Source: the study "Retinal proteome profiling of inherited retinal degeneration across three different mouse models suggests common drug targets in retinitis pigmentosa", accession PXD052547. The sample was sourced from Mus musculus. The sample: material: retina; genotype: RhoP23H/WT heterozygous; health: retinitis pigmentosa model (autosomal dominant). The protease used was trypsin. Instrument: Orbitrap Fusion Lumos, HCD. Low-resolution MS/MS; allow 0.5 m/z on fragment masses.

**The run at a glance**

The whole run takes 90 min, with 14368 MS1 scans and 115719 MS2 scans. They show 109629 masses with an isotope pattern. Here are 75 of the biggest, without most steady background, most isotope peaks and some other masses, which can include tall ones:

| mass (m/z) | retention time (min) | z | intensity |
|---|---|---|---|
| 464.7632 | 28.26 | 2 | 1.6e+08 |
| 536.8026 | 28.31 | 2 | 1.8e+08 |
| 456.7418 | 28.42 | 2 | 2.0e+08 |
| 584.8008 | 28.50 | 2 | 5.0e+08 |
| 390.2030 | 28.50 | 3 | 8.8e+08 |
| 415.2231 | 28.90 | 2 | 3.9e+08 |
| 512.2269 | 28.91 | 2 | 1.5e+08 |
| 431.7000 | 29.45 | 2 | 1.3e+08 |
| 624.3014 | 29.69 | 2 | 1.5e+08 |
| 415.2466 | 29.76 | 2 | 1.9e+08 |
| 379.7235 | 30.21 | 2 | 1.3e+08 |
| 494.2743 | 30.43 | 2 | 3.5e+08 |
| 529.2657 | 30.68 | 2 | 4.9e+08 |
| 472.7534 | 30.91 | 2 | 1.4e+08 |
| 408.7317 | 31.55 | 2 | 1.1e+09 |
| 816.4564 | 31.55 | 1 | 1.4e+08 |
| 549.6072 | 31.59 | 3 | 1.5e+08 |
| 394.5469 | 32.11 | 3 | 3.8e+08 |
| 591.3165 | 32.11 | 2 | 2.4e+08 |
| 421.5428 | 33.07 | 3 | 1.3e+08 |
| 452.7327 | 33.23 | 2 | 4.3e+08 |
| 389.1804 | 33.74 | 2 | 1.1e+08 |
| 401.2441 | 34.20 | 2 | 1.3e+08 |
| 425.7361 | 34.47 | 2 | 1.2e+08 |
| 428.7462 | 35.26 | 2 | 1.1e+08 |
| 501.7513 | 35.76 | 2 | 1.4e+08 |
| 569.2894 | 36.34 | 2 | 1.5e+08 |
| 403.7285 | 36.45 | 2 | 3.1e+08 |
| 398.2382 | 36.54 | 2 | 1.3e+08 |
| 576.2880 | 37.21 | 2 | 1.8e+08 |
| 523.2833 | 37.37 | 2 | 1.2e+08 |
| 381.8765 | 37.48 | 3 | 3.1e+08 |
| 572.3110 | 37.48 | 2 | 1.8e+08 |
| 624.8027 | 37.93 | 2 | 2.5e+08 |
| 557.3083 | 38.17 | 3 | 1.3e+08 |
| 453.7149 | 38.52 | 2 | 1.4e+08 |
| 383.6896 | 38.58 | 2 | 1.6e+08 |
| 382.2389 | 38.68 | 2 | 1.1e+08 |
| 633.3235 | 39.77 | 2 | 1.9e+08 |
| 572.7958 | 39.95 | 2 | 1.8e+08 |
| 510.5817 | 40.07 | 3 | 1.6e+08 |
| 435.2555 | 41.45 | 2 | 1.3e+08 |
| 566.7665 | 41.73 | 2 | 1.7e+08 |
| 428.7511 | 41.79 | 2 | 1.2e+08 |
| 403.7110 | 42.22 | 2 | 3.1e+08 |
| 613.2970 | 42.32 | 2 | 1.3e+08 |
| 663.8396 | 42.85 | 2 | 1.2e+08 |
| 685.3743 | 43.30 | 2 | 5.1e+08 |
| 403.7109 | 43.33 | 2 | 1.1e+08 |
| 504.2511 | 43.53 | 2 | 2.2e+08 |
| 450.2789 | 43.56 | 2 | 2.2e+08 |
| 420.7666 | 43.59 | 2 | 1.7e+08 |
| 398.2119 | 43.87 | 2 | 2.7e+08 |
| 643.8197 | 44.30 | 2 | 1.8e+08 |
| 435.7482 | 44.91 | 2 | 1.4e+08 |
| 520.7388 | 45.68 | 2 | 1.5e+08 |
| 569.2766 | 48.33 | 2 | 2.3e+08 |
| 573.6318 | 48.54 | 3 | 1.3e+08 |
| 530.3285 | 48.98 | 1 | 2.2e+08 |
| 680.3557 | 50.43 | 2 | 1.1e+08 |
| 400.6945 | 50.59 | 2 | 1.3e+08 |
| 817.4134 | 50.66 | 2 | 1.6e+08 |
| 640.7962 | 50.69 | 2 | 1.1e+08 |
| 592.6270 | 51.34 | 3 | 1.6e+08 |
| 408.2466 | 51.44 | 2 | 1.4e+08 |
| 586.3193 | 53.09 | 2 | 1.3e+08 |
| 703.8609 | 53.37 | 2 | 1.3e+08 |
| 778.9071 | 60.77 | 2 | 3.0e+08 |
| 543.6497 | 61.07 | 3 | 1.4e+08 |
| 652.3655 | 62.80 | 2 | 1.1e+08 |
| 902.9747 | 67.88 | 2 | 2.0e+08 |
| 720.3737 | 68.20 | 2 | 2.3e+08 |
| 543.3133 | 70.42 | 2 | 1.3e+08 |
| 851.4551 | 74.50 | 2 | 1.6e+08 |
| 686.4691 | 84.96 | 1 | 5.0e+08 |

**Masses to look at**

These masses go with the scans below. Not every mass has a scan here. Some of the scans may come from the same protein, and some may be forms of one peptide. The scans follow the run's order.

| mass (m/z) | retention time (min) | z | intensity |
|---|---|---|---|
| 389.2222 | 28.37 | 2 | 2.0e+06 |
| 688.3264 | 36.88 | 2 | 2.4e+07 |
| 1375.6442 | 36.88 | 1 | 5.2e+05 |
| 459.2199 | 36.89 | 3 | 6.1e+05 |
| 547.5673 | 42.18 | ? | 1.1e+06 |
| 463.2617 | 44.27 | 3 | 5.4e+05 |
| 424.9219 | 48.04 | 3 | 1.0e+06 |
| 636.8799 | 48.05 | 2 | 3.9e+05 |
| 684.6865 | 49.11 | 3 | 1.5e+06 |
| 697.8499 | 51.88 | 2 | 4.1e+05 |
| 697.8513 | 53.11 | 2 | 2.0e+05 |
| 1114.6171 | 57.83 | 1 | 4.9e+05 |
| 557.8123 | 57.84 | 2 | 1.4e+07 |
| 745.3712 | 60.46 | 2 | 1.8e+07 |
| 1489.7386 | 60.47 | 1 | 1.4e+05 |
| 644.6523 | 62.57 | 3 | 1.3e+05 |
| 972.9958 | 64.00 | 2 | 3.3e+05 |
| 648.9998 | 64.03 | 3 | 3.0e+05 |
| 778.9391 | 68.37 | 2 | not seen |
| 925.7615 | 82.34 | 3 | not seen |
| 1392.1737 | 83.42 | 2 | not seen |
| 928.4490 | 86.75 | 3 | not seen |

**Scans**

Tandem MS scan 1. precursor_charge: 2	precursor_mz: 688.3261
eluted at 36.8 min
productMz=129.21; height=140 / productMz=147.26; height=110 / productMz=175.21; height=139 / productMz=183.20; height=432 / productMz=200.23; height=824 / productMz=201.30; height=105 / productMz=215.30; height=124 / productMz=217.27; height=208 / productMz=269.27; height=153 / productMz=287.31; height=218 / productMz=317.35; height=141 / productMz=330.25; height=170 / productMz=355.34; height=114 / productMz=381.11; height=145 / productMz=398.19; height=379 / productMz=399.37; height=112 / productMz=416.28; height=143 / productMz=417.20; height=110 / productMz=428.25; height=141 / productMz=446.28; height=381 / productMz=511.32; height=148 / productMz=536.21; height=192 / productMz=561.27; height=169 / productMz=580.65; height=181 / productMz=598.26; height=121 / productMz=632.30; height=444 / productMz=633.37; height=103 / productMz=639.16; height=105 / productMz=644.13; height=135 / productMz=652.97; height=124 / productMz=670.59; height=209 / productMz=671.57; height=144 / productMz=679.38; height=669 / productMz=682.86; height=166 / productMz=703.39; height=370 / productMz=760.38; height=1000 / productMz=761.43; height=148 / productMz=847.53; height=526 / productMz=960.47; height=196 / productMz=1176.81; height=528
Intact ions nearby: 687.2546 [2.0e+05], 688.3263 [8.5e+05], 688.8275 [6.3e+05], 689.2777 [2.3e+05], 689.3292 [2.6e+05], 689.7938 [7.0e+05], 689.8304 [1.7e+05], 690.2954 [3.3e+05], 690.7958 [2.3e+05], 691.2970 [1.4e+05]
Assignments:
| m/z | ion |
|---|---|
| 175.21 | y1 +R |
| 317.35 | y3 +AA |
| 446.28 | y4 +E |
| 561.27 | y5 +D |
| 632.30 | y6 +A |
| 703.39 | y7 +A |
| 760.38 | y8 +G |
| 847.53 | y9 +S |
| 960.47 | y10 +L |
| 1176.81 | y12 +SE |
| 652.97 | y13^2+ +Q |
| 200.23 | b2 +AQ |
| 287.31 | b3 +S |
| 416.28 | b4 +E |
| 428.25 | y4-H2O |
| 183.20 | b2-NH3 |
| 269.27 | b3-H2O |
| 398.19 | b4-H2O |
| 511.32 | b5-H2O |
| 598.26 | b6-H2O |
| 679.38 | p-H2O^2+ |
| 399.37 | b4-H2O M+1 |
| 633.37 | y6 M+1 |
| 761.43 | y8 M+1 |
Suggested sequence: AQSELSGAADEAAR - confident

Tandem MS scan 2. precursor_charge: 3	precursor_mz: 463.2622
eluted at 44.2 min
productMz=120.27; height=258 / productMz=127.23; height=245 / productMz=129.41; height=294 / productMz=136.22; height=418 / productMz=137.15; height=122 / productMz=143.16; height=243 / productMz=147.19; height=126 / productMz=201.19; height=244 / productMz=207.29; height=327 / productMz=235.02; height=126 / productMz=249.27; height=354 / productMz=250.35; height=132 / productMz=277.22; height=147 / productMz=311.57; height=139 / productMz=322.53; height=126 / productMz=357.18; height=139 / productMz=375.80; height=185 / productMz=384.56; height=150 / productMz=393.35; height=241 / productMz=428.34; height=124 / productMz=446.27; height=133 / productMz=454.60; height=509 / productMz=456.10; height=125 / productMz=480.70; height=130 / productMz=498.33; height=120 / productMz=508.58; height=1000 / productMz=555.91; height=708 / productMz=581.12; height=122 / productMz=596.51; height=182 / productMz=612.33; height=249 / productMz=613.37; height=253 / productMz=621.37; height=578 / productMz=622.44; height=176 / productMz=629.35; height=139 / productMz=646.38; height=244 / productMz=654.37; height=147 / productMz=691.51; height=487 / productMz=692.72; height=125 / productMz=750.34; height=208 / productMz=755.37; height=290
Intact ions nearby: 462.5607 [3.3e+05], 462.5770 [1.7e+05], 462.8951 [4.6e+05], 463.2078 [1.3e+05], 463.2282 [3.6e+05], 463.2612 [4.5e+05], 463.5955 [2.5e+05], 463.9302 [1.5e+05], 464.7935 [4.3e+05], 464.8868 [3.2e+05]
Assignments:
| m/z | ion |
|---|---|
| 322.53 | y2 +FR |
| 393.35 | y3 +A |
| 508.58 | y4 +D |
| 621.37 | y5 +I |
| 311.57 | y5^2+ |
| 581.12 | y10^2+ |
| 428.34 | b4 |
| 596.51 | b6 +PA |
| 384.56 | b7^2+ +K[Carbamyl] |
| 498.33 | b9^2+ +ID |
| 120.27 | Imm-F |
| 622.44 | y5 M+1 |
Suggested sequence: VKAEPAK[Carbamyl]IDAFR - fairly confident

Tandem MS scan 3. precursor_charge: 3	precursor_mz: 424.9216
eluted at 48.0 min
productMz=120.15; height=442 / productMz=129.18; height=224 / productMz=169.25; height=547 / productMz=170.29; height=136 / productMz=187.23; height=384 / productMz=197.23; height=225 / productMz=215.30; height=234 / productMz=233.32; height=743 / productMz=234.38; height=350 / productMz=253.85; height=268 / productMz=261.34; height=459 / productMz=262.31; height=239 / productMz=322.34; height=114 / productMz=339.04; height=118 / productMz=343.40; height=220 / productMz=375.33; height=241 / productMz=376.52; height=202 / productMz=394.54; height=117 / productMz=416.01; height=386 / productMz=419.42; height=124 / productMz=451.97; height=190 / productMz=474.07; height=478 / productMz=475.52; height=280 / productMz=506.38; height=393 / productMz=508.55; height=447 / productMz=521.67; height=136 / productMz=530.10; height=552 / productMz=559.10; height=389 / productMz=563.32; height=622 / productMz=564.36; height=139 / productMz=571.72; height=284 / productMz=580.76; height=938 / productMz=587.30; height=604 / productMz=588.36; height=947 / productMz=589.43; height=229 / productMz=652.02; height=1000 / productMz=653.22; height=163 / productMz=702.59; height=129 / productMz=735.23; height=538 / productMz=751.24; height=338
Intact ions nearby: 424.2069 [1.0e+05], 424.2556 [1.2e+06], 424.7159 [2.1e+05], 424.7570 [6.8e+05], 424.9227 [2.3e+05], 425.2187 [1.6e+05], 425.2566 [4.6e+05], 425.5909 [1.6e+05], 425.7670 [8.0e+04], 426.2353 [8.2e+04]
Assignments:
| m/z | ion |
|---|---|
| 375.33 | y3 +K[Carbamyl]GK |
| 702.59 | y6 +LDV |
| 416.01 | y7^2+ +K |
| 530.10 | y9^2+ +LD |
| 580.76 | y10^2+ +T |
| 215.30 | b2 +LT |
| 129.18 | y1-H2O |
| 187.23 | a2 |
| 197.23 | b2-H2O or y5^3+ |
| 419.42 | p-H2O^3+ |
Suggested sequence: LTLDKLDVK[Carbamyl]GK - fairly confident

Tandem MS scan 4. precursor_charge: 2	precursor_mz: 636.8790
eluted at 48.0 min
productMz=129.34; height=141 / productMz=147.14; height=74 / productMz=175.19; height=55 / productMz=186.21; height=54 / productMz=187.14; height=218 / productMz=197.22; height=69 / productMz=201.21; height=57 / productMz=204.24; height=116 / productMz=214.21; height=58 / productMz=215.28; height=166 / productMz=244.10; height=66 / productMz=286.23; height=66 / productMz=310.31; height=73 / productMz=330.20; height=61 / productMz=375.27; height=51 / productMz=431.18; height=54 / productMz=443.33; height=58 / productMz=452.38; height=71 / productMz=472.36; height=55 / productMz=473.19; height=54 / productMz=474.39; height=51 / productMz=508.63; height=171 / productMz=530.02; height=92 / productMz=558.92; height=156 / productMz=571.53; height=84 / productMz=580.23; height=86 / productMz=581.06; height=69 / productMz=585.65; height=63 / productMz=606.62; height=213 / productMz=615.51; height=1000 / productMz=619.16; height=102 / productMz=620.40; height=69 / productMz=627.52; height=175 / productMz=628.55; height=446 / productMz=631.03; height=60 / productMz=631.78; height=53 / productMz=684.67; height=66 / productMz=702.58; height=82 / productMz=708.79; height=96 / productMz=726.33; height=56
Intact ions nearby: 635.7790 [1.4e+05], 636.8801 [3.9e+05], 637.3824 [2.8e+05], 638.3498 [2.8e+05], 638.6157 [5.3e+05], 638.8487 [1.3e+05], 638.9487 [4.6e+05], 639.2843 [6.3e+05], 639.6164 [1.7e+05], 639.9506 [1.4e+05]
The same neutral mass as scan 3, in a different charge state and at about the same time. Shared peaks include that scan's b2, y3, y6 and y9^2+.
Assignments:
| m/z | ion |
|---|---|
| 147.14 | y1 +K |
| 204.24 | y2 +G |
| 375.27 | y3 +K[Carbamyl] |
| 474.39 | y4 +V |
| 702.58 | y6 +LD |
| 530.02 | y9^2+ +LDK |
| 215.28 | b2 +LT |
| 443.33 | b4 +LD |
| 186.21 | y2-H2O |
| 197.22 | b2-H2O |
| 310.31 | b3-H2O |
| 187.14 | a2 or y2-NH3 |
Suggested sequence: LTLDKLDVK[Carbamyl]GK - fairly confident

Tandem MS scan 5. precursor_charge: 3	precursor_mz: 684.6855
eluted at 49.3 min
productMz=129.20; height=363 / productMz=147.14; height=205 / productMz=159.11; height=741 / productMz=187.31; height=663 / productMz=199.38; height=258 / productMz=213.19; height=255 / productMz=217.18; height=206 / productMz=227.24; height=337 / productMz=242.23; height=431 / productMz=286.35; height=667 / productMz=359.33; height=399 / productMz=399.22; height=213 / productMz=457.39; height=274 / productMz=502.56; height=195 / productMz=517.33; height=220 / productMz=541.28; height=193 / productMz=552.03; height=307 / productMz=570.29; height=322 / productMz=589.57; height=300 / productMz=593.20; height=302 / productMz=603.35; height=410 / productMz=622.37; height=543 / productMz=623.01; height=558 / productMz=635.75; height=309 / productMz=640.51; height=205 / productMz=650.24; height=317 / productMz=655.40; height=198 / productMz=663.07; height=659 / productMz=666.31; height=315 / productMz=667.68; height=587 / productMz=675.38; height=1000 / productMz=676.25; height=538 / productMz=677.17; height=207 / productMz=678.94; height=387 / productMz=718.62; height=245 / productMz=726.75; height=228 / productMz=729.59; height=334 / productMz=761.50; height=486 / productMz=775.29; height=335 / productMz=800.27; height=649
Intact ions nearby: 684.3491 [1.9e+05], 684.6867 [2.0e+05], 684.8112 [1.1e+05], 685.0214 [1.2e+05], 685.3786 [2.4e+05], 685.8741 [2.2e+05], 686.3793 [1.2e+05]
Assignments:
| m/z | ion |
|---|---|
| 147.14 | y1 +K |
| 359.33 | y3 +PD |
| 603.35 | y5 +PM[Oxidation] |
| 593.20 | y11^2+ |
| 761.50 | y14^2+ +SHL |
| 552.03 | y15^3+ +M |
| 187.31 | b2 +SV |
| 286.35 | b3 +V |
| 399.22 | b4 +L |
| 541.28 | b10^2+ |
| 675.38 | b13^2+ +PDG |
| 129.20 | y1-H2O |
| 640.51 | y12-H2O^2+ |
| 159.11 | a2 |
| 589.57 | b11^2+ or y16^3+ |
Suggested sequence: SVVLMSHLGRPDGVPM[Oxidation]PDK via the M+1 peak - fairly confident

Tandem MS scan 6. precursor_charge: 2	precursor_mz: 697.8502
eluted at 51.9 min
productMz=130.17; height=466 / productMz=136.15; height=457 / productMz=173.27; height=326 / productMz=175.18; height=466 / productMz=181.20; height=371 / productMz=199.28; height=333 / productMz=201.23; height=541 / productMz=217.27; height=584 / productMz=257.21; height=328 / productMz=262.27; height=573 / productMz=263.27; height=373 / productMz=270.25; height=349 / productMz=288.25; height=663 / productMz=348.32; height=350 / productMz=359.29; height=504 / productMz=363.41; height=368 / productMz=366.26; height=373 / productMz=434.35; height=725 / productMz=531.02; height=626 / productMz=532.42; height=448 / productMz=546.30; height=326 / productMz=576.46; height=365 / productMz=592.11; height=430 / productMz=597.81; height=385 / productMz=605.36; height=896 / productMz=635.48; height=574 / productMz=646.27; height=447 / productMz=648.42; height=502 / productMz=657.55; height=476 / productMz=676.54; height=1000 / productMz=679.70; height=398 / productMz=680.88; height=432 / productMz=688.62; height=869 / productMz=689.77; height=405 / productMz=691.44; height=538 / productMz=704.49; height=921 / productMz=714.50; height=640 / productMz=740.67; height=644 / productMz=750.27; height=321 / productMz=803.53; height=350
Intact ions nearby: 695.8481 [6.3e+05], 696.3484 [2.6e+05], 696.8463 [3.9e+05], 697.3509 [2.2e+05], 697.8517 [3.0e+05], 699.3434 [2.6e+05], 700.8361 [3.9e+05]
Assignments:
| m/z | ion |
|---|---|
| 175.18 | y1 +R |
| 262.27 | y2 +S |
| 363.41 | y3 +T |
| 434.35 | y4 +A |
| 605.36 | y5 +K[Carbamyl] |
| 704.49 | y6 +V |
| 803.53 | y7 +V |
| 201.23 | b2 +SL |
| 348.32 | b3 +M[Oxidation] |
| 691.44 | b6 +DEV |
| 173.27 | a2 |
Suggested sequence: SLM[Oxidation]DEVVK[Carbamyl]ATSR - fairly confident

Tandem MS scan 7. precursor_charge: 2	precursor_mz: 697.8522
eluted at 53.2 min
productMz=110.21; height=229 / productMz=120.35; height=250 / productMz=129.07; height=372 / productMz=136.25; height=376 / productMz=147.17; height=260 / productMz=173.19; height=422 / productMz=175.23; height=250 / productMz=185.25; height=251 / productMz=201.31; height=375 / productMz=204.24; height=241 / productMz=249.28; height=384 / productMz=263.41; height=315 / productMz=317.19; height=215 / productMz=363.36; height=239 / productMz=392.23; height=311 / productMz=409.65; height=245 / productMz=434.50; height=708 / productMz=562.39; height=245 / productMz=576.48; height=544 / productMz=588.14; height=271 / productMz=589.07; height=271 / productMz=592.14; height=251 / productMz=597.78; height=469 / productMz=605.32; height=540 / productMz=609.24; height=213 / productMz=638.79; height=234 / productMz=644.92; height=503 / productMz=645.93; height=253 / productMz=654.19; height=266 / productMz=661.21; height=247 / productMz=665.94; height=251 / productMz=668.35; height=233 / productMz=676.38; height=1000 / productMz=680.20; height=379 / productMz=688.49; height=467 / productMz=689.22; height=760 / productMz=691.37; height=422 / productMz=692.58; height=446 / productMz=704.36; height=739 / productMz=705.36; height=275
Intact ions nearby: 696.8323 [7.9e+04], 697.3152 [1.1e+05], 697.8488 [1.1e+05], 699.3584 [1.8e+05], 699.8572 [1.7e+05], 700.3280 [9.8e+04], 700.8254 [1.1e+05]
The same precursor as scan 6. Shared peaks include scan 6's b2, b6, y1, y3, y4, y5 and y6.
Assignments:
| m/z | ion |
|---|---|
| 175.23 | y1 +R |
| 363.36 | y3 +TS |
| 434.50 | y4 +A |
| 605.32 | y5 +K[Carbamyl] |
| 704.36 | y6 +V |
| 597.78 | y10^2+ |
| 201.31 | b2 +SL |
| 592.14 | b5 +M[Oxidation]DE |
| 691.37 | b6 +V |
| 173.19 | a2 |
| 689.22 | p-H2O^2+ |
| 705.36 | y6 M+1 |
Suggested sequence: SLM[Oxidation]DEVVK[Carbamyl]ATSR - fairly confident

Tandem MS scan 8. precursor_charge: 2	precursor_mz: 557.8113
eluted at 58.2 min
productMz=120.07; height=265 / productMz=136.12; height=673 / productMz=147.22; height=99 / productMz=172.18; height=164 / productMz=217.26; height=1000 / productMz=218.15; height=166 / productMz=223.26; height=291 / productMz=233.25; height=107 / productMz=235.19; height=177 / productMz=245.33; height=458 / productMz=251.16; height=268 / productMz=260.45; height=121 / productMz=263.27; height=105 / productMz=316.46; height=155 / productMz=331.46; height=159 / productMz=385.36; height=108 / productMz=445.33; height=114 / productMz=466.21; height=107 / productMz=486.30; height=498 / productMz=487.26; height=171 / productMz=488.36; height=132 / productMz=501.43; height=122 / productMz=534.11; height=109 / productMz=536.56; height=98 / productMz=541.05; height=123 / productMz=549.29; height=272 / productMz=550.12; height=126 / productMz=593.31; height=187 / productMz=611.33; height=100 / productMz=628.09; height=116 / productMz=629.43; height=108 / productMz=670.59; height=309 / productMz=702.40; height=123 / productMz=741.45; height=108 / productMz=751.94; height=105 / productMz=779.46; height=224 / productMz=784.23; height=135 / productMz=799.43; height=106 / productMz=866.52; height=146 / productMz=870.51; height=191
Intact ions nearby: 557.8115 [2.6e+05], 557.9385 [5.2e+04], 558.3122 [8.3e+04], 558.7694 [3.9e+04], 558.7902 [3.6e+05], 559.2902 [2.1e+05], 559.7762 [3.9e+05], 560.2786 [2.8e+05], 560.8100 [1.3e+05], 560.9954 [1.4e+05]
Assignments:
| m/z | ion |
|---|---|
| 147.22 | y1 +K |
| 260.45 | y2 +L |
| 486.30 | y4 +PE |
| 670.59 | y6 +AI |
| 799.43 | y7 +E |
| 870.51 | y8 +A |
| 245.33 | b2 +MI |
| 316.46 | b3 +A |
| 445.33 | b4 +E |
| 629.43 | b6 +AI |
| 611.33 | b6-H2O |
| 217.26 | a2 |
| 549.29 | p-H2O^2+ |
| 487.26 | y4 M+1 |
Suggested sequence: MIAEAIPELK - confident

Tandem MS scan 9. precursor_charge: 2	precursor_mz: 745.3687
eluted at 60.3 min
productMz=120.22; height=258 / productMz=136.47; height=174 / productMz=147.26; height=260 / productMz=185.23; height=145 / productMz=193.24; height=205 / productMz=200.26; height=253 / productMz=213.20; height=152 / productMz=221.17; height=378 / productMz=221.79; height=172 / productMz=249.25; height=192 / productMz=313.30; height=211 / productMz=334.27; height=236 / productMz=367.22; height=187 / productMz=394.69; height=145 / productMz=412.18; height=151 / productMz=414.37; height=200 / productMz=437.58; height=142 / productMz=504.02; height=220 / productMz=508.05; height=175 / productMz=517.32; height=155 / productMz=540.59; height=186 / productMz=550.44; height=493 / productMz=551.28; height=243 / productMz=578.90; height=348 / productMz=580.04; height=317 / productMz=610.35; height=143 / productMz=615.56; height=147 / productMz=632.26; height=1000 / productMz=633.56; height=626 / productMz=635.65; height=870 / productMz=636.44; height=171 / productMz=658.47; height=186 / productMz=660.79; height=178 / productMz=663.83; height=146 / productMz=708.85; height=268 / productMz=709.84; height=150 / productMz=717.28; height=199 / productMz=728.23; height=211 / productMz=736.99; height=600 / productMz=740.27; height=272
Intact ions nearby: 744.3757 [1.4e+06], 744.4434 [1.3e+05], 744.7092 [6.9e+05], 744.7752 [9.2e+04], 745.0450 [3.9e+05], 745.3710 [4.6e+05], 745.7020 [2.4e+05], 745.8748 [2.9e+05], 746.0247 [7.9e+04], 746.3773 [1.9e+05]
Assignments:
| m/z | ion |
|---|---|
| 147.26 | y1 +K |
| 632.26 | y5 |
| 437.58 | y7^2+ +QL |
| 550.44 | y9^2+ +PE |
| 578.90 | y10^2+ +G |
| 635.65 | y11^2+ +L |
| 221.17 | b2 +GY |
| 334.27 | b3 +L |
| 517.32 | y4-H2O |
| 193.24 | a2 |
Suggested sequence: GYLGPEQLPDC[Carbamidomethyl]LK - confident

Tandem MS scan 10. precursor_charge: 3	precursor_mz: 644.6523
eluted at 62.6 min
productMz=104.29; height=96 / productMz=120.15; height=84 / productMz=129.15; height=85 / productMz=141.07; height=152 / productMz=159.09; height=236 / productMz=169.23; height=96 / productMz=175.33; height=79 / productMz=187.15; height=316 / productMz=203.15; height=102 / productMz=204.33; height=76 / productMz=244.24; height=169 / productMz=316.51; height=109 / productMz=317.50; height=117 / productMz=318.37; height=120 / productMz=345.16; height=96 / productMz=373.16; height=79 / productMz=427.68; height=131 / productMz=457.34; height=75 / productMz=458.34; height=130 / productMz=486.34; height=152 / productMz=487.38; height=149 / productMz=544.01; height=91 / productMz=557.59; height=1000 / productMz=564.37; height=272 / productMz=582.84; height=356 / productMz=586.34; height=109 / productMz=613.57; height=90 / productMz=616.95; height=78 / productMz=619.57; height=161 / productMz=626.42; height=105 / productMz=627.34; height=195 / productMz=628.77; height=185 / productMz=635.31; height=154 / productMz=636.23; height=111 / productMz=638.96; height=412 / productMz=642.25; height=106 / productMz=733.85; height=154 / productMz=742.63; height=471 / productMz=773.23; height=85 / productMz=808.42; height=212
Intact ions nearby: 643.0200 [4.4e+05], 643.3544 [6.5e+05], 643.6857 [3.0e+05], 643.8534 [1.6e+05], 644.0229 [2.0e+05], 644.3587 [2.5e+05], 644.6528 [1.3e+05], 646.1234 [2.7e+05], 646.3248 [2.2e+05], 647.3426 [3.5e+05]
Assignments: nothing assigned
Suggested sequence: unassigned

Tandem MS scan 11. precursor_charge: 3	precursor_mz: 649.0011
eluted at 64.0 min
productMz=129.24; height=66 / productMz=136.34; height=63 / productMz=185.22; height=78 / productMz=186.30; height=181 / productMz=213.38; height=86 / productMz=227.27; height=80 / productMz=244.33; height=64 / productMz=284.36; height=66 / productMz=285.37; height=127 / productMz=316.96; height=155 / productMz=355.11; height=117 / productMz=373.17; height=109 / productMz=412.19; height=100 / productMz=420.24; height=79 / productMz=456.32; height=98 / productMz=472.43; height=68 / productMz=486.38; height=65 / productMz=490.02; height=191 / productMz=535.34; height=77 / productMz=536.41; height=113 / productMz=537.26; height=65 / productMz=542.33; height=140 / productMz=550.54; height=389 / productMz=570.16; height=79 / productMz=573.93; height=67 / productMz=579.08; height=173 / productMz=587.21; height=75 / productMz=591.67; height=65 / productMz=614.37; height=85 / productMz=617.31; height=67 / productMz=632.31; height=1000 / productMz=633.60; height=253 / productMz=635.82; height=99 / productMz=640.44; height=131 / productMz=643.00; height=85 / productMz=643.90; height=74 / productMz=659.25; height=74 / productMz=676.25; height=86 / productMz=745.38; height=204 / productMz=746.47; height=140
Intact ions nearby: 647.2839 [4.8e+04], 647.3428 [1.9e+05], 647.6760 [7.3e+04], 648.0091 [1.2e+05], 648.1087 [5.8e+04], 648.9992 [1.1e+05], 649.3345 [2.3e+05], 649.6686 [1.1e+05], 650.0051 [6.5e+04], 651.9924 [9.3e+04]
Against scan 9, this peptide measures about 455.26 Da heavier. Recurring here: scan 9's y5, y9^2+, y10^2+ and y11^2+. Shifted by that mass: that scan's b2 to 676.25 (b6 here).
Assignments:
| m/z | ion |
|---|---|
| 420.24 | y3 +C[Carbamidomethyl]LK |
| 535.34 | y4 +D |
| 632.31 | y5 +P |
| 316.96 | y5^2+ |
| 745.38 | y6 +L |
| 373.17 | y6^2+ |
| 550.54 | y9^2+ +PEQ |
| 579.08 | y10^2+ +G |
| 635.82 | y11^2+ +L |
| 456.32 | b4 |
| 676.25 | b6 +GY |
| 472.43 | b9^2+ +LGP |
| 614.37 | y5-H2O |
| 659.25 | b6-NH3 |
| 643.00 | p-H2O^3+ |
Suggested sequence: ANVK[Carbamyl]GYLGPEQLPDC[Carbamidomethyl]LK - fairly confident

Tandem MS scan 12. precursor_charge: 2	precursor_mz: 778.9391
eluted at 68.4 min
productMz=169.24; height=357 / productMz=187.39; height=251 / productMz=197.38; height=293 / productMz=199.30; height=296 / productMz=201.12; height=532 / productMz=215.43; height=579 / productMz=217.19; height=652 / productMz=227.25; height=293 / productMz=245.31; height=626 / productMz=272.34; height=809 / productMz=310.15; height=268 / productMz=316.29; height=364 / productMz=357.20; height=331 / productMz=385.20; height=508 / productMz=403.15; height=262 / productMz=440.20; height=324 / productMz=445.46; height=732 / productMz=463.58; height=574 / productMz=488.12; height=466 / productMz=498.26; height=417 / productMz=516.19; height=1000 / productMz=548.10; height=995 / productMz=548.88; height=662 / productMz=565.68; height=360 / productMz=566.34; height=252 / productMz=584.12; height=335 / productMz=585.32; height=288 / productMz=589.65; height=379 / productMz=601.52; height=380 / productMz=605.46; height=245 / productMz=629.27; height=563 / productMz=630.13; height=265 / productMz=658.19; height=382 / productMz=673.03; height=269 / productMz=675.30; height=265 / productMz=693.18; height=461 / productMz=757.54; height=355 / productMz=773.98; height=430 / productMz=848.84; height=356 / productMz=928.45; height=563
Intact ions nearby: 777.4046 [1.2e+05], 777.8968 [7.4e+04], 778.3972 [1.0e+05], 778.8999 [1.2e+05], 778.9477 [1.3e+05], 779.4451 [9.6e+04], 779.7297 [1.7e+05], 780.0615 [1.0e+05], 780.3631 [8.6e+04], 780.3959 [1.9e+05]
Against scan 8, this peptide measures about 442.26 Da heavier. Shared peaks include that scan's b2, b3, b4 and b6. Moved by the same mass: that scan's y1 to 589.65 (y5 here), y4 to 928.45 (y8 here).
Assignments:
| m/z | ion |
|---|---|
| 589.65 | y5 |
| 928.45 | y8 +PEL |
| 245.31 | b2 +MI |
| 316.29 | b3 +A |
| 445.46 | b4 +E |
| 516.19 | b5 +A |
| 629.27 | b6 +I |
| 227.25 | b2-H2O |
| 498.26 | b5-H2O |
| 217.19 | a2 |
| 630.13 | b6 M+1 |
Suggested sequence: MIAEAIPELK[Carbamyl]ASIK - leaning; or MIAEAIPELKASIK[Carbamyl] - doubtful
The site of the modification is ambiguous.

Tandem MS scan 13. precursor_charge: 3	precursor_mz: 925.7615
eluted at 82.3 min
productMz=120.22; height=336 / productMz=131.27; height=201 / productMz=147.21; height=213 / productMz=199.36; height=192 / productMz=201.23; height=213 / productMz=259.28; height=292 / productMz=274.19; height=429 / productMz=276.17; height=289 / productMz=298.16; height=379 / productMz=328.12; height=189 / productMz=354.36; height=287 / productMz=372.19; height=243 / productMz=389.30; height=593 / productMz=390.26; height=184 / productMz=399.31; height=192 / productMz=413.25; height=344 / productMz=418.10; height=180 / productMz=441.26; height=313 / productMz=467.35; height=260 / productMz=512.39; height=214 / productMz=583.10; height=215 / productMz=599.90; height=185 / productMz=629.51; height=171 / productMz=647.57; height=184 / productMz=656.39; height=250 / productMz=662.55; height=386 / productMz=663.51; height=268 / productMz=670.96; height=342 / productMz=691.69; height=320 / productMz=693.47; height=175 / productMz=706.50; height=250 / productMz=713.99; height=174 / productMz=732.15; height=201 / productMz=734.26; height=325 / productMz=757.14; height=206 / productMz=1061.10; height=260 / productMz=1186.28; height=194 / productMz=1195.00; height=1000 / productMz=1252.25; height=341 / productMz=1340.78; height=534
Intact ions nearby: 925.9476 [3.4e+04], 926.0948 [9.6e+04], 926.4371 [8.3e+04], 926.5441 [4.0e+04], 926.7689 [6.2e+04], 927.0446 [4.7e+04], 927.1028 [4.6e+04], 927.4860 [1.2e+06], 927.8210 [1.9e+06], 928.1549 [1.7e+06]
Assignments:
| m/z | ion |
|---|---|
| 147.21 | y1 +K |
| 662.55 | y6 |
| 413.25 | y7^2+ +Y |
| 259.28 | b2 +EE |
| 372.19 | b3 +I |
| 354.36 | b3-H2O |
| 467.35 | b4-H2O |
| 120.22 | Imm-F |
Suggested sequence: EEILDNWNMFVGSQATNYGEDLTK via the M+1 peak - leaning

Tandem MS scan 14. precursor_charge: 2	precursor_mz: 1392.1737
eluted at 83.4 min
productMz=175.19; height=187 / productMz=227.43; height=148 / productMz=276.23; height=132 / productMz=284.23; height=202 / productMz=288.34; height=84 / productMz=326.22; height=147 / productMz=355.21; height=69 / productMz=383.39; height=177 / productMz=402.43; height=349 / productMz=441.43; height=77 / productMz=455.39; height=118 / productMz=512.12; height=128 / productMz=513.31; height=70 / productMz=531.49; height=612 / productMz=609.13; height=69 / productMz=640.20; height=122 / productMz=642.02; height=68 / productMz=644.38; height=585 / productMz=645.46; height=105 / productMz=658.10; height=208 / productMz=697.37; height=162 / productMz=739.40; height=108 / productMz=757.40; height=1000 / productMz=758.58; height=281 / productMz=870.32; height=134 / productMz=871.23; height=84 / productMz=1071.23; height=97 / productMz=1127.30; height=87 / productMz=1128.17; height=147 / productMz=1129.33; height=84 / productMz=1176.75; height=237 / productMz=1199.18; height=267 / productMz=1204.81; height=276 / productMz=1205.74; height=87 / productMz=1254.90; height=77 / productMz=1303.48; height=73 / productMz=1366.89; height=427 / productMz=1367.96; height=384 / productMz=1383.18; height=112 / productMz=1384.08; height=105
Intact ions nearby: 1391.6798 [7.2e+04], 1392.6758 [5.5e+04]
Assignments:
| m/z | ion |
|---|---|
| 175.19 | y1 +R |
| 288.34 | y2 +L |
| 402.43 | y3 +N |
| 531.49 | y4 +E |
| 644.38 | y5 +L |
| 870.32 | y7 +IL |
| 1366.89 | y13 |
| 1128.17 | y21^2+ |
| 1176.75 | y22^2+ +P |
| 1254.90 | y24^2+ +VG |
| 276.23 | b2 +DC[Carbamidomethyl] |
| 658.10 | b6 |
| 1303.48 | b12 |
| 640.20 | b6-H2O |
| 739.40 | b7-H2O |
| 757.40 | b7 or y6 |
| 1383.18 | p-H2O^2+ |
| 645.46 | y5 M+1 |
| 871.23 | y7 M+1 |
| 1367.96 | y13 M+1 |
Suggested sequence: DC[Carbamidomethyl]VGPEVEN[Deamidated]AC[Carbamidomethyl]ANPAAGTVILLENLR - tentative; or DC[Carbamidomethyl]VGPEVENAC[Carbamidomethyl]AN[Deamidated]PAAGTVILLENLR - doubtful; or DC[Carbamidomethyl]VGPEVENAC[Carbamidomethyl]ANPAAGTVILLENLR via the M+1 peak - doubtful

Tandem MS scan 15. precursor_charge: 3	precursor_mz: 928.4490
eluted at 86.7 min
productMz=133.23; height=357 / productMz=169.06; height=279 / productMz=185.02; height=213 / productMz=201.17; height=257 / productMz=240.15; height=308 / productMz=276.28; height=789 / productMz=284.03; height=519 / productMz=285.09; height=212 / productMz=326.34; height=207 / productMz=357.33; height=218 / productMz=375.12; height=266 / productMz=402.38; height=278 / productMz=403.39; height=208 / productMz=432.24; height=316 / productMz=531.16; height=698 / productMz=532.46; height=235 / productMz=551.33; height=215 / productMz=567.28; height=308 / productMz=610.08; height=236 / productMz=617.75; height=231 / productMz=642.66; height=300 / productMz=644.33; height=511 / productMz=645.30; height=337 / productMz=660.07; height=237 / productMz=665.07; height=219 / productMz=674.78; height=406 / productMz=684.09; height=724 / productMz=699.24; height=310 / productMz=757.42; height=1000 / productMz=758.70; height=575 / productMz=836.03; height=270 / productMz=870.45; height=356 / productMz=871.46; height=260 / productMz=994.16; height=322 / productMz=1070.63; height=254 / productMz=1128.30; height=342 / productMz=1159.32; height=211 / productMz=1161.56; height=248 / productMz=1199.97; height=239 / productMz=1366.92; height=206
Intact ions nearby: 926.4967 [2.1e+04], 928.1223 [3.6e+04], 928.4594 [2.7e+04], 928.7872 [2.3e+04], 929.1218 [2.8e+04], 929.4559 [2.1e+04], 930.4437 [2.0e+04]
Assignments:
| m/z | ion |
|---|---|
| 402.38 | y3 +NLR |
| 531.16 | y4 +E |
| 644.33 | y5 +L |
| 757.42 | y6 +L |
| 870.45 | y7 +I |
| 1366.92 | y13 |
| 684.09 | y13^2+ |
| 1128.30 | y21^2+ |
| 276.28 | b2 +DC[Carbamidomethyl] |
| 375.12 | b3 +V |
| 432.24 | b4 +G |
| 1070.63 | y9 or b21^2+ |
Suggested sequence: DC[Carbamidomethyl]VGPEVENAC[Carbamidomethyl]AN[Deamidated]PAAGTVILLENLR - doubtful; or DC[Carbamidomethyl]VGPEVEN[Deamidated]AC[Carbamidomethyl]ANPAAGTVILLENLR - doubtful
The site of the modification is ambiguous.

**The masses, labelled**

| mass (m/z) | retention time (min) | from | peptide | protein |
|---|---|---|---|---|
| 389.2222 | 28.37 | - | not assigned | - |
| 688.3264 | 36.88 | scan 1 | AQSELSGAADEAAR | Atp5f1d |
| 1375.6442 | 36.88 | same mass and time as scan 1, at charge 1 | AQSELSGAADEAAR | Atp5f1d |
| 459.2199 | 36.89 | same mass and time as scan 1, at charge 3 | AQSELSGAADEAAR | Atp5f1d |
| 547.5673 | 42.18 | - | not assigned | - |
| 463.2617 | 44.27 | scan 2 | VKAEPAK[Carbamyl]IDAFR | Pgk1 |
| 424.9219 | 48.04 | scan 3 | LTLDKLDVK[Carbamyl]GK | Pgk1 |
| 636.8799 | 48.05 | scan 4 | LTLDKLDVK[Carbamyl]GK | Pgk1 |
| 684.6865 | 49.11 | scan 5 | SVVLMSHLGRPDGVPM[Oxidation]PDK via the M+1 peak | Pgk1 |
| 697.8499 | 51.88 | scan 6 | SLM[Oxidation]DEVVK[Carbamyl]ATSR | Pgk1 |
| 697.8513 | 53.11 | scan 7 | SLM[Oxidation]DEVVK[Carbamyl]ATSR | Pgk1 |
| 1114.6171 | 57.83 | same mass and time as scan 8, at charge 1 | MIAEAIPELK | Mdh2 |
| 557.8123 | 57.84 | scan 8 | MIAEAIPELK | Mdh2 |
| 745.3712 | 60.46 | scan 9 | GYLGPEQLPDC[Carbamidomethyl]LK | Mdh2 |
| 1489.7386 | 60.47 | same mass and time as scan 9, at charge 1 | GYLGPEQLPDC[Carbamidomethyl]LK | Mdh2 |
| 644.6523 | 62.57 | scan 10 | not assigned | - |
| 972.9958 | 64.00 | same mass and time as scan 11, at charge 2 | ANVK[Carbamyl]GYLGPEQLPDC[Carbamidomethyl]LK | Mdh2 |
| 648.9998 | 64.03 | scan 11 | ANVK[Carbamyl]GYLGPEQLPDC[Carbamidomethyl]LK | Mdh2 |
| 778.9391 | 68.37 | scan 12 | MIAEAIPELK[Carbamyl]ASIK (site uncertain) | Mdh2 |
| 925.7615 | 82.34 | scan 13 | EEILDNWNMFVGSQATNYGEDLTK via the M+1 peak (uncertain) | Rcn1, if the peptide is right |
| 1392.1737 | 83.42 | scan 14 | DC[Carbamidomethyl]VGPEVEN[Deamidated]AC[Carbamidomethyl]ANPAAGTVILLENLR (modification uncertain) | Pgk1 |
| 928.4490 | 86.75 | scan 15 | DC[Carbamidomethyl]VGPEVENAC[Carbamidomethyl]AN[Deamidated]PAAGTVILLENLR (only a guess) | Pgk1, if the peptide is right |

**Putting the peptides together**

- Scans 2, 3, 4, 5, 6, 7 and 14: 5 peptides of Phosphoglycerate kinase 1 (Pgk1, P09411). These scans cover residues 7-17, 57-75, 98-123, 140-151 and 354-365 of its 417 residues. Scan 15 may belong here too.
- Scans 8, 9, 11 and 12: 4 peptides of Malate dehydrogenase, mitochondrial (Mdh2, P08249). These scans cover residues 75-91 and 315-328 of its 338 residues.